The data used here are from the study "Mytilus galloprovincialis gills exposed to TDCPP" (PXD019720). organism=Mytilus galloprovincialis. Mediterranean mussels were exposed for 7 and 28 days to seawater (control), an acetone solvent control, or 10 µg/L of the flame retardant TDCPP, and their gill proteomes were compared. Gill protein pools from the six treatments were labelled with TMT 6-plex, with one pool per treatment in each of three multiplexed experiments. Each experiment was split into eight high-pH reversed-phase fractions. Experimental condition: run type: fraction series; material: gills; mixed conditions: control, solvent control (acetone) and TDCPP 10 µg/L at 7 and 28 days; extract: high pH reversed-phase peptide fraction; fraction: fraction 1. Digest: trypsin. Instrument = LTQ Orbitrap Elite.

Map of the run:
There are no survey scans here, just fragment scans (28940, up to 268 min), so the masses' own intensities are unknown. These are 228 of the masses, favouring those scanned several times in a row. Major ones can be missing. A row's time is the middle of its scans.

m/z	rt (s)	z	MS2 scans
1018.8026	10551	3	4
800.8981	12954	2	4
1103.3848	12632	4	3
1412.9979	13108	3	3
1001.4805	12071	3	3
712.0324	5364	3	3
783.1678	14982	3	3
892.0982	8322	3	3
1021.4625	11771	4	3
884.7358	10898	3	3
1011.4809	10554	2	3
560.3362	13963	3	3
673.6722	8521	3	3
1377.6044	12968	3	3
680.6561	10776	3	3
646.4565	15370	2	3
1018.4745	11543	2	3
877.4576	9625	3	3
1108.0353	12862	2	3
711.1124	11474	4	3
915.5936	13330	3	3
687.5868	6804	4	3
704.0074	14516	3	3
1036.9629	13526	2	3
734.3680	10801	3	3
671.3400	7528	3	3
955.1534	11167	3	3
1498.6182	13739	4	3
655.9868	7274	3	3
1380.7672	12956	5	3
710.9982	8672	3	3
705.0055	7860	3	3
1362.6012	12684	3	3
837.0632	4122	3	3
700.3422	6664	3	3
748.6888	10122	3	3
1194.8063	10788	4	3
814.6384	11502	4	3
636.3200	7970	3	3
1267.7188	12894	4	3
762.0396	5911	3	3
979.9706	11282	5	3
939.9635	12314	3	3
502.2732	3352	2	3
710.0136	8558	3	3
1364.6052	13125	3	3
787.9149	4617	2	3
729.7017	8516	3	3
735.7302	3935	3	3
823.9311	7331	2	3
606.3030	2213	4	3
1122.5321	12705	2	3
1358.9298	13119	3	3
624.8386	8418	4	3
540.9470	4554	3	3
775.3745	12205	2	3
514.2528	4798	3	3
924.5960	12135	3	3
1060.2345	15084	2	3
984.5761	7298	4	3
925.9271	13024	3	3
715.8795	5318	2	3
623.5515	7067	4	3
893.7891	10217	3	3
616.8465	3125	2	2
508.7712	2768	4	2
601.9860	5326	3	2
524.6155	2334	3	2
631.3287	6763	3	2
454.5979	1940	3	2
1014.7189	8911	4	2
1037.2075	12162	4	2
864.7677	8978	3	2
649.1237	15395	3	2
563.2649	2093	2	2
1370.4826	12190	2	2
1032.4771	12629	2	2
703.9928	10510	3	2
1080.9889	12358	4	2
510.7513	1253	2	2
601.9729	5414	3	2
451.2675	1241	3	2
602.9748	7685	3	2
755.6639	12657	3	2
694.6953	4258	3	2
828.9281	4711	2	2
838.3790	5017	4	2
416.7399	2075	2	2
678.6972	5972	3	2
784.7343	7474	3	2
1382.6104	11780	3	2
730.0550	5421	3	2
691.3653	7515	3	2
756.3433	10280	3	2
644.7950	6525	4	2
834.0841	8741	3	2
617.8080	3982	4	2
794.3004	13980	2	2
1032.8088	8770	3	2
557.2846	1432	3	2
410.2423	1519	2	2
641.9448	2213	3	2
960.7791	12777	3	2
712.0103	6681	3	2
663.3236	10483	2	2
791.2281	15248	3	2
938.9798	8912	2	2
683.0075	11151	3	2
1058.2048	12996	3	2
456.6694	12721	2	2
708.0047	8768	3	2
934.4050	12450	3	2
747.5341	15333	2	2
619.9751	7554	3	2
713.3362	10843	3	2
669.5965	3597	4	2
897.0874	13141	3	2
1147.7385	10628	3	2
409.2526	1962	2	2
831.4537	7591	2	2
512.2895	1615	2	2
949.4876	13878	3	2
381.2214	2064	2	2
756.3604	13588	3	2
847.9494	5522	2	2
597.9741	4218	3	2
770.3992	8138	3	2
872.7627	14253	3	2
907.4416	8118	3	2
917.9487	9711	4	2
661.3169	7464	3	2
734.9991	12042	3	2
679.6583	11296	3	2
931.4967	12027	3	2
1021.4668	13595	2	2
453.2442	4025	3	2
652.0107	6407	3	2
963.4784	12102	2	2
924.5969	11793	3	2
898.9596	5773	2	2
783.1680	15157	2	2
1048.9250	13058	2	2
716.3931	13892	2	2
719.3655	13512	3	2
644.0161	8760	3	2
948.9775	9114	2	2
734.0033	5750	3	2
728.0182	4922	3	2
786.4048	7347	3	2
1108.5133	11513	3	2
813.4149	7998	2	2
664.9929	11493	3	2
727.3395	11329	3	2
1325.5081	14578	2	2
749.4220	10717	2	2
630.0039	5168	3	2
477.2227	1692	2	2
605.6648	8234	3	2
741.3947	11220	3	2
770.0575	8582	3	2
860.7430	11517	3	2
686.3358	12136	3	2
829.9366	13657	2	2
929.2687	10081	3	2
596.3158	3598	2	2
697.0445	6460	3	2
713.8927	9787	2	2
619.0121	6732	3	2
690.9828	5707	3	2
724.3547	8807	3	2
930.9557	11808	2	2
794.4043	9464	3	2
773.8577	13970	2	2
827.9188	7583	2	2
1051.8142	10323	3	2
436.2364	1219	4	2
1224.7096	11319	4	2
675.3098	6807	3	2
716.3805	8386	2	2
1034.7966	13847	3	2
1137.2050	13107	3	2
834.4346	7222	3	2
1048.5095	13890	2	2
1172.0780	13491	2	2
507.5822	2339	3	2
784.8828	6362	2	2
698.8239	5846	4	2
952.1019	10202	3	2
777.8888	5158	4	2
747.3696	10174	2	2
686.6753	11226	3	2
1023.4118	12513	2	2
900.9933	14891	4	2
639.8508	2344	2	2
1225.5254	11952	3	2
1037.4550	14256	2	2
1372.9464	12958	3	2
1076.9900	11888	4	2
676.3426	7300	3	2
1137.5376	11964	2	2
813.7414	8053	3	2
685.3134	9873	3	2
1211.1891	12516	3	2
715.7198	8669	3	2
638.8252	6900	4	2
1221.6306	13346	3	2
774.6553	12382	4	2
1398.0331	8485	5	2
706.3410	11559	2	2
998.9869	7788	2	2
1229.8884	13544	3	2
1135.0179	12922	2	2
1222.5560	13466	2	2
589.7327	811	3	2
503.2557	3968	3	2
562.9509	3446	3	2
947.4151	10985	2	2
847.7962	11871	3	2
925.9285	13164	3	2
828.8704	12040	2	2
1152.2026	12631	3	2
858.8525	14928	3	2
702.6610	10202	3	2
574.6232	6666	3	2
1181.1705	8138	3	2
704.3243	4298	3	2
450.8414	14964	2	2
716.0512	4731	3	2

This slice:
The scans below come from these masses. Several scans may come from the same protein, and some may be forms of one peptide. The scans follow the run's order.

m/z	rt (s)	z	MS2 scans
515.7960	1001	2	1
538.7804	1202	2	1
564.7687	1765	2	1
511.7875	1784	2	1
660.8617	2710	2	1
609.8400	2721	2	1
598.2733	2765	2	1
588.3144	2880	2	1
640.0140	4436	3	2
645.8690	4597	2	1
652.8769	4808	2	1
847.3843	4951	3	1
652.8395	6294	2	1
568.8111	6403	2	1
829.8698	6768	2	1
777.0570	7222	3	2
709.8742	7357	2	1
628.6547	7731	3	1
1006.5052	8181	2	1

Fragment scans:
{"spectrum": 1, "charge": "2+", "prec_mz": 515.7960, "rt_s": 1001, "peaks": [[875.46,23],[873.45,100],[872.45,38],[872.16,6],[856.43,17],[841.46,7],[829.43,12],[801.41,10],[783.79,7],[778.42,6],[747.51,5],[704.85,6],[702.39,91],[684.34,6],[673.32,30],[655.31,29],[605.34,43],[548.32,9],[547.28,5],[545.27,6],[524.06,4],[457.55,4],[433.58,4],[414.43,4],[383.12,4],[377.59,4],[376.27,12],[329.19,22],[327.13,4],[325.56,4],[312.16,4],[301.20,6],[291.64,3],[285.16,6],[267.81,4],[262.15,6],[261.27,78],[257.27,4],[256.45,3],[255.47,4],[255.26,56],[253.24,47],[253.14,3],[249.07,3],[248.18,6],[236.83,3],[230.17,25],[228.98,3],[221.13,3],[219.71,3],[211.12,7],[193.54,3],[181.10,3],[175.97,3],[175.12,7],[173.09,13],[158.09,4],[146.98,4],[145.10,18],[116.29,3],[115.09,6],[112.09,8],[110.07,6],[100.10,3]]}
Assigned peaks:
* 112.09 = immonium R-NH3
* 145.10 = a2+
* 173.09 = b2+
* 230.17 = intact tag
* 301.20 = a3+
* 312.16 = b3-NH3+
* 327.13 = int(PGGD)
* 329.19 = b3+
* 376.27 = y1+
* 548.32 = y3+
* 605.34 = y4+
* 655.31 = b7+
* 702.39 = y5+
* 841.46 = y6-NH3+
Candidates:
1) TARPGGDK(+229.16) 95%
Source protein: Histone H2B (H2B, Q6WV89)

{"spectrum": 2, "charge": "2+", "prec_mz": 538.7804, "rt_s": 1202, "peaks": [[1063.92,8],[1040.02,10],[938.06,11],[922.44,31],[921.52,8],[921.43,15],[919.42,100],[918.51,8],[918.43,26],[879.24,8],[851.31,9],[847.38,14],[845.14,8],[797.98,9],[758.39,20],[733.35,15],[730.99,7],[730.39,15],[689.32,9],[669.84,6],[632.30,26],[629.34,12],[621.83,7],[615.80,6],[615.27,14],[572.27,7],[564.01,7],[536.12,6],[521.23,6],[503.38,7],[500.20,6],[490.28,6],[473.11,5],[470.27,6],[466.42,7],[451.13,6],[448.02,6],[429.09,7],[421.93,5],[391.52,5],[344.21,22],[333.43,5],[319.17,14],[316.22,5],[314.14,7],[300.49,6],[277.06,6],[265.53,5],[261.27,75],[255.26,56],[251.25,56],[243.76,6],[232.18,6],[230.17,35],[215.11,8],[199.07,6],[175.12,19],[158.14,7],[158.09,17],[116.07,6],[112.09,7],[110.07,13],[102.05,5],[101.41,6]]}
Assigned peaks:
* 102.05 = immonium E
* 112.09 = immonium R-NH3
* 158.09 = y1-NH3+
* 175.12 = y1+
* 215.11 = y2-NH3+
* 230.17 = intact tag
* 316.22 = a1+
* 319.17 = y3+
* 344.21 = b1+
* 615.27 = y6-NH3+
* 629.34 = b4+
* 632.30 = y6+
* 730.39 = a5+
* 733.35 = y7+
* 758.39 = b5+
Candidates:
1) (+229.16)-NTPSESGR 70%
2) none of these 30%
Source protein: BTB domain-containing protein (MGAL_10B010197, A0A8B6E325), if the peptide is right

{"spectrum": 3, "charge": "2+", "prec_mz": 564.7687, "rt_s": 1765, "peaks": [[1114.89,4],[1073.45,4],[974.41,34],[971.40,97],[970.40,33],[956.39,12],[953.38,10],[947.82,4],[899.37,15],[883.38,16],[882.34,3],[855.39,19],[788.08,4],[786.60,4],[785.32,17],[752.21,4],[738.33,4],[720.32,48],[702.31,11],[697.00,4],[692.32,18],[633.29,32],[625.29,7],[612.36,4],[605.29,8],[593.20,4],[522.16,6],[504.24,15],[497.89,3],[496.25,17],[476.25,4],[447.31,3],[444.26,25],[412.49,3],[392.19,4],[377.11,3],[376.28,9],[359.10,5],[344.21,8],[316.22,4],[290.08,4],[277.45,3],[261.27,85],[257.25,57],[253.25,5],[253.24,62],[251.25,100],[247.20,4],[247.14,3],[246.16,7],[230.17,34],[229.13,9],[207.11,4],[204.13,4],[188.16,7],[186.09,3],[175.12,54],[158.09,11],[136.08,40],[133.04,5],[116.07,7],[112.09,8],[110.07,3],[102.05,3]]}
Assigned peaks:
* 102.05 = immonium E
* 112.09 = immonium R-NH3
* 133.04 = immonium C(cam)
* 136.08 = immonium Y
* 158.09 = y1-NH3+
* 175.12 = y1+
* 229.13 = y2-NH3+
* 230.17 = intact tag
* 246.16 = y2+
* 316.22 = a1+
* 344.21 = b1+
* 359.10 = int(C(+57.02)ES-H2O)
* 377.11 = int(C(+57.02)ES)
* 392.19 = y3-NH3+
* 476.25 = a2+
* 496.25 = y4+
* 504.24 = b2+
* 605.29 = a3+
* 625.29 = y5+
* 633.29 = b3+
* 692.32 = a4+
* 702.31 = b4-H2O+
* 720.32 = b4+
* 785.32 = y6+
* 855.39 = a5+
* 883.38 = b5+
Candidates:
1) (+229.16)-NC(+57.02)ESYAR 99%
Source protein: lysozyme (MGAL_10B079297, A0A8B6D5E9)

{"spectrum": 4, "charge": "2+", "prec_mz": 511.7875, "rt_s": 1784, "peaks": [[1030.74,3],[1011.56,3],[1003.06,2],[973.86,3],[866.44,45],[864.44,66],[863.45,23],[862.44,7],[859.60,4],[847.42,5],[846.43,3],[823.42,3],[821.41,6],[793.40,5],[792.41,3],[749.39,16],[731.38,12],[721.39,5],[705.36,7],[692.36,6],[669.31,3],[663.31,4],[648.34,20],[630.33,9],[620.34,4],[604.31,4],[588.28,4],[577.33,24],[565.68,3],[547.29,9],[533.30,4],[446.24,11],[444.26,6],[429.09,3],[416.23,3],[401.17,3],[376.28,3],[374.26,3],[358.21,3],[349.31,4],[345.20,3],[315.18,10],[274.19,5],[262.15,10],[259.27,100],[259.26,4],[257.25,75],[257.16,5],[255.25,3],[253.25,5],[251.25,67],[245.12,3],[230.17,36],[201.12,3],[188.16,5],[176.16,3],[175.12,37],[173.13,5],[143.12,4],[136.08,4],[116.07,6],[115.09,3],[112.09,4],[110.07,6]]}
Assigned peaks:
* 112.09 = immonium R-NH3
* 175.12 = y1+
* 230.17 = intact tag
* 257.16 = y2-NH3+
* 274.19 = y2+
* 358.21 = y3-NH3+
* 446.24 = b2+
* 547.29 = b3+
* 577.33 = y5+
* 620.34 = a4+
* 630.33 = b4-H2O+
* 648.34 = b4+
* 692.36 = y6+
* 721.39 = a5+
* 731.38 = b5-H2O+
* 749.39 = b5+
Candidates:
1) (+229.16)-TDTTTVR 99%
Source protein: Protocadherin Fat 4 (MGAL_10B040811, A0A8B6CNR6)

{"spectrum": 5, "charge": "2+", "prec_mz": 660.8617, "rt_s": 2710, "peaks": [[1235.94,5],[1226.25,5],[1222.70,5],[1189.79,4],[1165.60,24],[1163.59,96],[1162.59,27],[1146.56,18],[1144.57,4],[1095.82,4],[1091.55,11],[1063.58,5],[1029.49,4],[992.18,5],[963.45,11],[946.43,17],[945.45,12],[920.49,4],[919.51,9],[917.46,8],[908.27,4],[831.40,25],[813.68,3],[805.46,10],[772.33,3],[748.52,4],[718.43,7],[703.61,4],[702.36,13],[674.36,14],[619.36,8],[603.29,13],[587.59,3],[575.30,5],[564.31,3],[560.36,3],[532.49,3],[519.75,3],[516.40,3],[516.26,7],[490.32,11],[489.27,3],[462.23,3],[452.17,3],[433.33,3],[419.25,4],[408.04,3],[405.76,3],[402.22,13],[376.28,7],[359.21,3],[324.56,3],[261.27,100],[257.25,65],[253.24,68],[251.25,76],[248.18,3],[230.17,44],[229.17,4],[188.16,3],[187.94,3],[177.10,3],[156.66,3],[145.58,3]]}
Assigned peaks:
* 230.17 = intact tag
* 376.28 = y1+
* 402.22 = b2+
* 490.32 = y2+
* 516.26 = b3+
* 575.30 = a4+
* 603.29 = b4+
* 619.36 = y3+
* 674.36 = a5+
* 702.36 = b5+
* 718.43 = y4+
* 805.46 = y5+
* 831.40 = b6+
* 917.46 = a7+
* 919.51 = y6+
* 945.45 = b7+
Candidates:
1) (+229.16)-GDNSVENK(+229.16) 99%
Source protein: Rieske domain-containing protein (MGAL_10B086507, A0A8B6CDT6)

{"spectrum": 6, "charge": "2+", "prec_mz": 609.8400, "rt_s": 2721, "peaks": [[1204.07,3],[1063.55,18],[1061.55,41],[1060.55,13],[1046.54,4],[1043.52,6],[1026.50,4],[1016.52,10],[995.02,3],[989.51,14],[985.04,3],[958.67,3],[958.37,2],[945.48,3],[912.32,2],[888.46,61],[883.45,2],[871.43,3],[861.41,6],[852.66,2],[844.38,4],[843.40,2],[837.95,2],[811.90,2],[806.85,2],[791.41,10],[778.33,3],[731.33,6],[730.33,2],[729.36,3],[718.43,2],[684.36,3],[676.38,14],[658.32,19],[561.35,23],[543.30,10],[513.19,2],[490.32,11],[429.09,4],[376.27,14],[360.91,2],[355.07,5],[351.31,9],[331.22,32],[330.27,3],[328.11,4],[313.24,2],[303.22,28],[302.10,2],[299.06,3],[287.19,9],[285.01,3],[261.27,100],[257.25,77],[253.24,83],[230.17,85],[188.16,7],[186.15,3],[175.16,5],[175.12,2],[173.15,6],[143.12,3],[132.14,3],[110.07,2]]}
Assigned peaks:
* 230.17 = intact tag
* 302.10 = int(DDA)
* 303.22 = a1+
* 328.11 = int(PDD)
* 331.22 = b1+
* 376.27 = y1+
* 490.32 = y2+
* 513.19 = int(PDDAN)
* 543.30 = b3+
* 561.35 = y3+
* 658.32 = b4+
* 676.38 = y4+
* 729.36 = b5+
* 791.41 = y5+
* 843.40 = b6+
* 871.43 = y6-NH3+
* 888.46 = y6+
Candidates:
1) (+229.16)-TPDDANK(+229.16) 99%
Source protein: Rieske domain-containing protein (MGAL_10B086507, A0A8B6CDT6)

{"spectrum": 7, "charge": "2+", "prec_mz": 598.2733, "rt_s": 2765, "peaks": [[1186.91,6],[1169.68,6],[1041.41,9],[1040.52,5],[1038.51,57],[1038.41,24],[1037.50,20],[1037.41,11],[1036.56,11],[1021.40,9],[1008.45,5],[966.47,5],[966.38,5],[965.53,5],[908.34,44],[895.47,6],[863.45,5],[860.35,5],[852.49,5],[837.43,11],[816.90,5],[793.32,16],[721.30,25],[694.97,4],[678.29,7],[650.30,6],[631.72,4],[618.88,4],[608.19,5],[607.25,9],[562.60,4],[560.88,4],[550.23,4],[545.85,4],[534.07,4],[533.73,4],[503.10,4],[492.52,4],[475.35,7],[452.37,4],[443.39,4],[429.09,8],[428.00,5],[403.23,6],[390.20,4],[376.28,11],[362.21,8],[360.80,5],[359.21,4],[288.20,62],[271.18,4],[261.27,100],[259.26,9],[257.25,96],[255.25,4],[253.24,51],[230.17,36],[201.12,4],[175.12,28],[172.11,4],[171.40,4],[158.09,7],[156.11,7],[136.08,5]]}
Assigned peaks:
* 158.09 = y1-NH3+
* 175.12 = y1+
* 230.17 = intact tag
* 271.18 = y2-NH3+
* 288.20 = y2+
* 362.21 = a1+
* 390.20 = b1+
* 403.23 = y3+
* 550.23 = b2+
* 607.25 = b3+
* 650.30 = a4+
* 678.29 = b4+
* 793.32 = b5+
* 908.34 = b6+
Candidates:
1) (+229.16)-C(+57.02)C(+57.02)GADDLR 99%
Source protein: Tetraspanin (MGAL_10B063026, A0A8B6DN29)

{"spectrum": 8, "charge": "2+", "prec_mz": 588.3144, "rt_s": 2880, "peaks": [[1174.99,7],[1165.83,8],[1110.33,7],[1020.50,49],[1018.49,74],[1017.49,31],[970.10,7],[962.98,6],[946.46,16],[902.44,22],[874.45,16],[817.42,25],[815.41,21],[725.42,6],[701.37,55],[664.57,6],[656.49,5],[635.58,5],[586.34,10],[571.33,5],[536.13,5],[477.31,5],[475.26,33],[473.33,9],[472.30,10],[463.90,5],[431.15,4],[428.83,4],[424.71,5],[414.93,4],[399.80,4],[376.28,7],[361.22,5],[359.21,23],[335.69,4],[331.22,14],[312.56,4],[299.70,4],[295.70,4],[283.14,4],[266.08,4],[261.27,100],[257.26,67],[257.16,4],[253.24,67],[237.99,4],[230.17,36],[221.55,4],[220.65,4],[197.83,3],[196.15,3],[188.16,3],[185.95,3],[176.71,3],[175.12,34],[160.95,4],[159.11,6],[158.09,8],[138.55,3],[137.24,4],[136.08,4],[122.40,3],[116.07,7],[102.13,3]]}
Assigned peaks:
* 158.09 = y1-NH3+
* 175.12 = y1+
* 230.17 = intact tag
* 257.16 = y2-NH3+
* 331.22 = a1+
* 359.21 = b1+
* 361.22 = y3+
* 431.15 = int(NDNS)
* 472.30 = b2+
* 475.26 = y4+
* 586.34 = b3+
* 701.37 = b4+
* 815.41 = b5+
* 817.42 = y7+
* 874.45 = a6+
* 902.44 = b6+
Candidates:
1) (+229.16)-EINDNSVR 99%
Source protein: Uncharacterized protein (AM593_08280, A0A3L5TT80)

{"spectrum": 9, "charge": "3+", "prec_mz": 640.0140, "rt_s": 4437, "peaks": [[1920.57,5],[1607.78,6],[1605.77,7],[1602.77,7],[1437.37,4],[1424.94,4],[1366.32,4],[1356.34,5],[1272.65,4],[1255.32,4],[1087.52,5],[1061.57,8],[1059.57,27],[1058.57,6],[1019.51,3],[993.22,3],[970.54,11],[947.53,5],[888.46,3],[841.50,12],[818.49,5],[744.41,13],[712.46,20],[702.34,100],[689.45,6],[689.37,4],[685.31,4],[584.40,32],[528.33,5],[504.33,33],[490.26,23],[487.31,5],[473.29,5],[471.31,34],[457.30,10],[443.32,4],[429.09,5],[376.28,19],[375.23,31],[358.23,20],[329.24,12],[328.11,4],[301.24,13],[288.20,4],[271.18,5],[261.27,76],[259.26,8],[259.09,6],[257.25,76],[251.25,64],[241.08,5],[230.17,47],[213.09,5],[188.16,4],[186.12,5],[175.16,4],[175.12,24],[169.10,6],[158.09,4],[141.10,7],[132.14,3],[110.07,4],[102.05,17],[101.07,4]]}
Assigned peaks:
* 101.07 = immonium Q
* 158.09 = y1-NH3+
* 175.12 = y1+
* 230.17 = intact tag
* 271.18 = y2-NH3+
* 288.20 = y2+
* 301.24 = a1+
* 328.11 = int(DPD)
* 329.24 = b1+
* 375.23 = y3+
* 457.30 = b2+
* 490.26 = y4+
* 528.33 = b3+
* 685.31 = y6-NH3+
* 689.37 = int(TDK(+229.16)D)
* 702.34 = y6+
* 744.41 = b5+
Candidates:
1) (+229.16)-VQATDK(+229.16)DPDDSIR 99%
Source protein: Protocadherin Fat 4 (MGAL_10B040811, A0A8B6CNR6)

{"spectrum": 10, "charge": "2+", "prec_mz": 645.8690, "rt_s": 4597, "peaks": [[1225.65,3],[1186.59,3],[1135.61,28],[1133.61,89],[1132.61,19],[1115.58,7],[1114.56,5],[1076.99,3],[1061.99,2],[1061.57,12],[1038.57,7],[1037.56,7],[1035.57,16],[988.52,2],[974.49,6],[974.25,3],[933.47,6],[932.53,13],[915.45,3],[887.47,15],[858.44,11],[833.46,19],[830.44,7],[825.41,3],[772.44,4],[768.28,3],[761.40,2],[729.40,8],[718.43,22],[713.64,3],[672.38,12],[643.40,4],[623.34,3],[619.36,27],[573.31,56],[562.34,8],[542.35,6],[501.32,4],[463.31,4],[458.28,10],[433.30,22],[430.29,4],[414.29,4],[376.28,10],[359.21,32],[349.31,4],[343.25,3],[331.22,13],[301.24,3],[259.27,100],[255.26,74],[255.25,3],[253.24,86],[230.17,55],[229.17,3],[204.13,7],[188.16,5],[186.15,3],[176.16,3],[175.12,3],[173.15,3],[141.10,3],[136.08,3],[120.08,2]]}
Assigned peaks:
* 230.17 = intact tag
* 331.22 = a1+
* 359.21 = b1+
* 376.28 = y1+
* 430.29 = a2+
* 433.30 = y2+
* 458.28 = b2+
* 562.34 = y3+
* 573.31 = b3+
* 619.36 = y4+
* 672.38 = b4+
* 718.43 = y5+
* 729.40 = b5+
* 830.44 = a6+
* 833.46 = y6+
* 858.44 = b6+
* 932.53 = y7+
Candidates:
1) (+229.16)-EVDVGEGK(+229.16) 99%
Source protein: Rieske domain-containing protein (MGAL_10B086507, A0A8B6CDT6)

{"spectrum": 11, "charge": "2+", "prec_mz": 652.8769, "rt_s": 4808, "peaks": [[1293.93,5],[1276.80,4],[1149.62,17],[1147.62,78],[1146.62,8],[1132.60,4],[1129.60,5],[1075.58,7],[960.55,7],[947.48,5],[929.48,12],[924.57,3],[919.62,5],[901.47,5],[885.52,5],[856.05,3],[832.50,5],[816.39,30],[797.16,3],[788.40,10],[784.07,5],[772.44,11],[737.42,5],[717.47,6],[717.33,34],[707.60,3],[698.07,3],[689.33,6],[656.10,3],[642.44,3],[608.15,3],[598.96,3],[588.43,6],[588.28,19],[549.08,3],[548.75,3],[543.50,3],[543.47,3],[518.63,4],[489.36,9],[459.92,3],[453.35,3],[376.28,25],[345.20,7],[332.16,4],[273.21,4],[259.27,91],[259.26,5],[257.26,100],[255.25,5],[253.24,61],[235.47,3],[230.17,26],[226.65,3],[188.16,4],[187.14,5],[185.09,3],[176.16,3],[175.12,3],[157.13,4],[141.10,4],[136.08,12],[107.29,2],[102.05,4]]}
Assigned peaks:
* 102.05 = immonium E
* 230.17 = intact tag
* 345.20 = b1+
* 376.28 = y1+
* 489.36 = y2+
* 588.28 = b3+
* 588.43 = y3+
* 689.33 = a4+
* 717.33 = b4+
* 717.47 = y4+
* 788.40 = a5+
* 816.39 = b5+
* 832.50 = y5+
* 929.48 = b6+
* 960.55 = y6+
Candidates:
1) (+229.16)-DQDEVLK(+229.16) 99%
Source protein: VWFA domain-containing protein (MGAL_10B003084, A0A8B6ELM7)

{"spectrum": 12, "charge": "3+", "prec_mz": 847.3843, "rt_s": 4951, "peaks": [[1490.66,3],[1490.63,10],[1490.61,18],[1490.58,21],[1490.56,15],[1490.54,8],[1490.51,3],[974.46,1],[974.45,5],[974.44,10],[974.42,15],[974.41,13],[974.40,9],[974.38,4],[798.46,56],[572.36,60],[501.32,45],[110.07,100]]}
Assigned peaks:
* 110.07 = immonium H
* 501.32 = b3+
* 572.36 = b4+
* 798.46 = b6+
* 974.42 = y7+
* 1490.61 = y12+
Candidates:
1) (+229.16)-SLAAPEHDGTQDDESYQYER 90%
Source protein: BTB domain-containing protein (MGAL_10B010197, A0A8B6E325)

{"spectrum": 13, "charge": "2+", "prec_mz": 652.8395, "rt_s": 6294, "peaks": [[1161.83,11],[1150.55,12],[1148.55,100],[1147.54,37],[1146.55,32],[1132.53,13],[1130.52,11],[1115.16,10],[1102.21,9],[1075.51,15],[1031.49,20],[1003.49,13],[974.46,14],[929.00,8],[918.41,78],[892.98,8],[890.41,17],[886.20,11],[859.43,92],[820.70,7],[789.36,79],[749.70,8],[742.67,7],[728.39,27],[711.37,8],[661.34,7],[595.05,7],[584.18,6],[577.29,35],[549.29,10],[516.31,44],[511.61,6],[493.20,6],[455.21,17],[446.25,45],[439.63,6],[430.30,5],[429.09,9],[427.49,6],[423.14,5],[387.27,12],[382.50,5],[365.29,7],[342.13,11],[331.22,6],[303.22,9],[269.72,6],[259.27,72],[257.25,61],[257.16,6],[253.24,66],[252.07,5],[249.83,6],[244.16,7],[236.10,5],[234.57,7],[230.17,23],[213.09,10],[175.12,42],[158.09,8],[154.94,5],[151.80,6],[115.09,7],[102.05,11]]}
Assigned peaks:
* 102.05 = immonium E
* 158.09 = y1-NH3+
* 175.12 = y1+
* 213.09 = int(PD)
* 230.17 = intact tag
* 257.16 = y2-NH3+
* 303.22 = a1+
* 331.22 = b1+
* 342.13 = int(PDE)
* 387.27 = y3+
* 446.25 = b2+
* 455.21 = int(PDEL)
* 516.31 = y4+
* 549.29 = a3+
* 577.29 = b3+
* 711.37 = y6-NH3+
* 728.39 = y6+
* 789.36 = b5+
* 859.43 = y7+
* 890.41 = a6+
* 918.41 = b6+
* 974.46 = y8+
* 1031.49 = b7+
Candidates:
1) (+229.16)-TDMPDELVR 99%
Source protein: Uncharacterized protein (AM593_08280, A0A3L5TT80)

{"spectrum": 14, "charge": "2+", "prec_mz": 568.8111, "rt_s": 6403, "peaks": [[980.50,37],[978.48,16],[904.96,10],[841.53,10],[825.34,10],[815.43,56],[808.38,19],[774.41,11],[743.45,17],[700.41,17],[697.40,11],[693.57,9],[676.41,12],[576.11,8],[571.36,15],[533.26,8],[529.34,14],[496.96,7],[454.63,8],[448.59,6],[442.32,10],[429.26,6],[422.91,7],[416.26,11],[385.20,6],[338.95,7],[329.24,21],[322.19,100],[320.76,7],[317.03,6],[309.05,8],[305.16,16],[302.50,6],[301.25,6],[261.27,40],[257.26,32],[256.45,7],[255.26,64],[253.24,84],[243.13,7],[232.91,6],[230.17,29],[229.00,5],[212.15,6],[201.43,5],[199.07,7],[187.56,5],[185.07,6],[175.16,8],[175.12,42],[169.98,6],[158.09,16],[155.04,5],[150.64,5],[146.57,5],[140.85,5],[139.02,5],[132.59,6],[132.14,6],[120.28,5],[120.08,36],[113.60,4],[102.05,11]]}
Assigned peaks:
* 102.05 = immonium E
* 120.08 = immonium F
* 158.09 = y1-NH3+
* 175.12 = y1+
* 230.17 = intact tag
* 301.25 = a1+
* 305.16 = y2-NH3+
* 322.19 = y2+
* 329.24 = b1+
* 442.32 = b2+
* 571.36 = b3+
* 700.41 = b4+
* 808.38 = y6+
* 815.43 = b5+
Candidates:
1) (+229.16)-VLEEDFR 85%
2) none of these 15%
Source protein: Aggrecan x1 core isoform (AM593_02602, A0A3L5TSB6)

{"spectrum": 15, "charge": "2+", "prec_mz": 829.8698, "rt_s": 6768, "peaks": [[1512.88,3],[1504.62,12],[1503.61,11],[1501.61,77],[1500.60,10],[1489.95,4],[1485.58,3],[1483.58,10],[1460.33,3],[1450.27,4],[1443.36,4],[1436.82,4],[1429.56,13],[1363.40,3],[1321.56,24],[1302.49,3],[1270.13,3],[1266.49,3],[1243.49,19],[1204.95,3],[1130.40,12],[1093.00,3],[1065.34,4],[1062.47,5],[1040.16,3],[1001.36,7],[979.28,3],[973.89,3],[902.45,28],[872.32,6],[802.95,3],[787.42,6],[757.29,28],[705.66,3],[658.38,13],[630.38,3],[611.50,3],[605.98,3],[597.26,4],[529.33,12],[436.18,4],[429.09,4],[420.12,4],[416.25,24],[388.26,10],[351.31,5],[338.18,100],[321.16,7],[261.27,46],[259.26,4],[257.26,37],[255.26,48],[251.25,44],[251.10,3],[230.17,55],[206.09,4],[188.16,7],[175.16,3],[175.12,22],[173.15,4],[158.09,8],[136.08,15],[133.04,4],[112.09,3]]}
Assigned peaks:
* 112.09 = immonium R-NH3
* 133.04 = immonium C(cam)
* 136.08 = immonium Y
* 158.09 = y1-NH3+
* 175.12 = y1+
* 230.17 = intact tag
* 321.16 = y2-NH3+
* 338.18 = y2+
* 388.26 = a1+
* 416.25 = b1+
* 420.12 = int(DC(+57.02)SG)
* 436.18 = y3-NH3+
* 529.33 = b2+
* 597.26 = y5+
* 630.38 = a3+
* 658.38 = b3+
* 757.29 = y6+
* 787.42 = b4+
* 872.32 = y7+
* 902.45 = b5+
* 1001.36 = y8+
* 1062.47 = b6+
* 1130.40 = y9+
* 1243.49 = y10+
* 1321.56 = b9+
Candidates:
1) (+229.16)-WIEEDC(+57.02)SGDYR 99%
Source protein: Annexin (MGAL_10B030904, A0A8B6CGX2)

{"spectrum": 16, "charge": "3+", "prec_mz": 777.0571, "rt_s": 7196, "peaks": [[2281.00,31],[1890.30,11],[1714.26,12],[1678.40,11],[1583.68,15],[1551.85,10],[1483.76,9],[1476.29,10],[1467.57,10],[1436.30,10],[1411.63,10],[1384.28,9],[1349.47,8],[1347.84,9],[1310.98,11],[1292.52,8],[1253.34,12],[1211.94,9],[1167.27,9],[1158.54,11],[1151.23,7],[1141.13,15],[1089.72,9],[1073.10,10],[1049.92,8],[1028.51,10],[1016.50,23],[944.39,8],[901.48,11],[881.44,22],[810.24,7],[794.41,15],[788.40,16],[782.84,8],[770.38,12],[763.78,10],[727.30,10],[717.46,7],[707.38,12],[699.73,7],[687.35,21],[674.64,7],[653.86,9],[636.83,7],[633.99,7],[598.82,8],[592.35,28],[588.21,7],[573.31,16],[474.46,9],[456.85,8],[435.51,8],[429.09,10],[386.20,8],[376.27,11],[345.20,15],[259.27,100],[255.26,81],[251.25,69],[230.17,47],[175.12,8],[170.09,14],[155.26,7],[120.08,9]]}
Assigned peaks:
* 120.08 = immonium F
* 230.17 = intact tag
* 345.20 = b1+
* 376.27 = y1+
* 573.31 = b3+
* 592.35 = y3+
* 687.35 = b4+
* 707.38 = y4+
* 770.38 = b5-H2O+
* 788.40 = b5+
* 794.41 = y5+
* 881.44 = y6+
* 901.48 = b6+
* 1016.50 = b7+
* 1028.51 = y7+
Candidates:
1) (+229.16)-DVENTIDREFSSDSEK(+229.16) 99%
Source protein: Annexin (MGAL_10B030904, A0A8B6CGX2)

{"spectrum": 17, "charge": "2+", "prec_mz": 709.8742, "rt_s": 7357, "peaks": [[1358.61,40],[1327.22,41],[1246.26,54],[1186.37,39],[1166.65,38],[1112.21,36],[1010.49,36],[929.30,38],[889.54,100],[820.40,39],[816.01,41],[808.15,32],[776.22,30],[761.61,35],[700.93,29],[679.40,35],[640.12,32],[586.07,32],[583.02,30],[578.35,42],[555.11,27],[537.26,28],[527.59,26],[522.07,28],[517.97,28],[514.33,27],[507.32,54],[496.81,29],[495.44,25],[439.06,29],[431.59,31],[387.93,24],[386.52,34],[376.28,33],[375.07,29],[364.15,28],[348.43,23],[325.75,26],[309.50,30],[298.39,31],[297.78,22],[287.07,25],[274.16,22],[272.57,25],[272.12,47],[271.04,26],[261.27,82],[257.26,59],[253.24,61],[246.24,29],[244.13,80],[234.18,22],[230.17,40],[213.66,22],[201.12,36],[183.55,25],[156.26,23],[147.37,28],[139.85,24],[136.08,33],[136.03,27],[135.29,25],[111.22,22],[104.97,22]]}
Assigned peaks: no ion series assigned
Candidates: no reliable match

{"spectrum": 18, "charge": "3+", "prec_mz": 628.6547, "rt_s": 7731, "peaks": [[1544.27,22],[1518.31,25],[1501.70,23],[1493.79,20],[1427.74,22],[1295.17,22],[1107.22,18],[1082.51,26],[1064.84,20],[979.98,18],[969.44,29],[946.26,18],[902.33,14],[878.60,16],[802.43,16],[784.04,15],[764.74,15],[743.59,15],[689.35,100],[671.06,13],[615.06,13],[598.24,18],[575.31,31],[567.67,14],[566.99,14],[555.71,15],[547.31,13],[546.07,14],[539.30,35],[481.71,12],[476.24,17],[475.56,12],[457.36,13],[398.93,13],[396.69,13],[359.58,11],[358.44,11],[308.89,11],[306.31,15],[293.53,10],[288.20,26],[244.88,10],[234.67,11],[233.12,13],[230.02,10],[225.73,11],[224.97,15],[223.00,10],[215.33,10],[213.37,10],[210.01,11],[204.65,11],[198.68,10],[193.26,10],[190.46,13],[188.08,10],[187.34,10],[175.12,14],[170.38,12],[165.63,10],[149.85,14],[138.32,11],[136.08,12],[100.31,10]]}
Assigned peaks:
* 175.12 = y1+
* 288.20 = y2+
* 476.24 = b2+
* 539.30 = y4+
* 547.31 = a3+
* 575.31 = b3+
* 689.35 = b4+
* 802.43 = b5+
* 969.44 = y8+
* 1082.51 = y9+
Candidates:
1) (+229.16)-DMVNILEGEDHNIR 99%
Source protein: Myeloid differentiation primary response protein MyD88 (MGAL_10B070100, A0A8B6EZT9)

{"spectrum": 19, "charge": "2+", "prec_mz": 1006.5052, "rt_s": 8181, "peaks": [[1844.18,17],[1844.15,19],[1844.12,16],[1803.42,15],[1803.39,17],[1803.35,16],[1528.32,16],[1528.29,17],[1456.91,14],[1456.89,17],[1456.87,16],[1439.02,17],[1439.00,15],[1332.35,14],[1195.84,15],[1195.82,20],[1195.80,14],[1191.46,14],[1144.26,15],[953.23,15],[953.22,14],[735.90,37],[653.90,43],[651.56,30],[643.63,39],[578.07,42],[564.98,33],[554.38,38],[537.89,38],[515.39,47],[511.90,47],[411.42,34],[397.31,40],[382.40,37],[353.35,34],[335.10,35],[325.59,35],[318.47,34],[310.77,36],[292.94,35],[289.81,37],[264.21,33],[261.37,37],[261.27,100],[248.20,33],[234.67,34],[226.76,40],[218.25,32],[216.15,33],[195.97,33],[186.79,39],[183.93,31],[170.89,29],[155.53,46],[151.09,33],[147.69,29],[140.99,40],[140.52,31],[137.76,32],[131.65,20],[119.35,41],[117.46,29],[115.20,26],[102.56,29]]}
Assigned peaks: no ion series assigned
Candidates: no reliable match

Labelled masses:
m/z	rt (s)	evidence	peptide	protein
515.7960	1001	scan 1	TARPGGDK(+229.16)	H2B
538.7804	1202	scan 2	(+229.16)-NTPSESGR (uncertain)	BTB domain-containing protein (A0A8B6E325), if the peptide is right
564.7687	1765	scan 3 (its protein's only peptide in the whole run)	(+229.16)-NC(+57.02)ESYAR	lysozyme (A0A8B6D5E9) (rests on one peptide)
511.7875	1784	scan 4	(+229.16)-TDTTTVR	Protocadherin Fat 4 (A0A8B6CNR6)
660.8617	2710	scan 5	(+229.16)-GDNSVENK(+229.16)	Rieske domain-containing protein (A0A8B6CDT6)
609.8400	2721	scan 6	(+229.16)-TPDDANK(+229.16)	Rieske domain-containing protein (A0A8B6CDT6)
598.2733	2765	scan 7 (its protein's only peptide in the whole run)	(+229.16)-C(+57.02)C(+57.02)GADDLR	Tetraspanin (A0A8B6DN29) (rests on one peptide)
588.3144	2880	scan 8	(+229.16)-EINDNSVR	Uncharacterized protein (A0A3L5TT80)
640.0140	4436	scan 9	(+229.16)-VQATDK(+229.16)DPDDSIR	Protocadherin Fat 4 (A0A8B6CNR6)
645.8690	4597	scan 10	(+229.16)-EVDVGEGK(+229.16)	Rieske domain-containing protein (A0A8B6CDT6)
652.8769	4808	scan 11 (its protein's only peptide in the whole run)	(+229.16)-DQDEVLK(+229.16)	VWFA domain-containing protein (A0A8B6ELM7) (rests on one peptide)
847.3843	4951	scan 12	(+229.16)-SLAAPEHDGTQDDESYQYER	BTB domain-containing protein (A0A8B6E325)
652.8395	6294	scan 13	(+229.16)-TDMPDELVR	Uncharacterized protein (A0A3L5TT80)
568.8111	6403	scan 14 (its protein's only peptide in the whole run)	(+229.16)-VLEEDFR	Aggrecan x1 core isoform (A0A3L5TSB6) (rests on one peptide)
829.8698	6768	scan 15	(+229.16)-WIEEDC(+57.02)SGDYR	Annexin (A0A8B6CGX2)
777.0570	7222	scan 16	(+229.16)-DVENTIDREFSSDSEK(+229.16)	Annexin (A0A8B6CGX2)
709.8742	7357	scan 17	unknown	-
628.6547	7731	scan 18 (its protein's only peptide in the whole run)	(+229.16)-DMVNILEGEDHNIR	Myeloid differentiation primary response protein MyD88 (A0A8B6EZT9) (rests on one peptide)
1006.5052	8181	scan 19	unknown	-

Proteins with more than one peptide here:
- Scans 4 and 9: 2 peptides of Protocadherin Fat 4 (MGAL_10B040811, A0A8B6CNR6). These scans cover residues 203-215 and 2472-2478 of its 3440 residues.
- Scans 5, 6 and 10: 3 peptides of Rieske domain-containing protein (MGAL_10B086507, A0A8B6CDT6). These scans cover residues 66-73, 413-420 and 642-648 of its 939 residues.
- Scans 8 and 13: 2 peptides of Uncharacterized protein (AM593_08280, A0A3L5TT80). These scans cover residues 264-272 and 297-304 of its 369 residues.
- Scans 15 and 16: 2 peptides of Annexin (MGAL_10B030904, A0A8B6CGX2). These scans cover residues 134-149 and 213-223 of its 233 residues.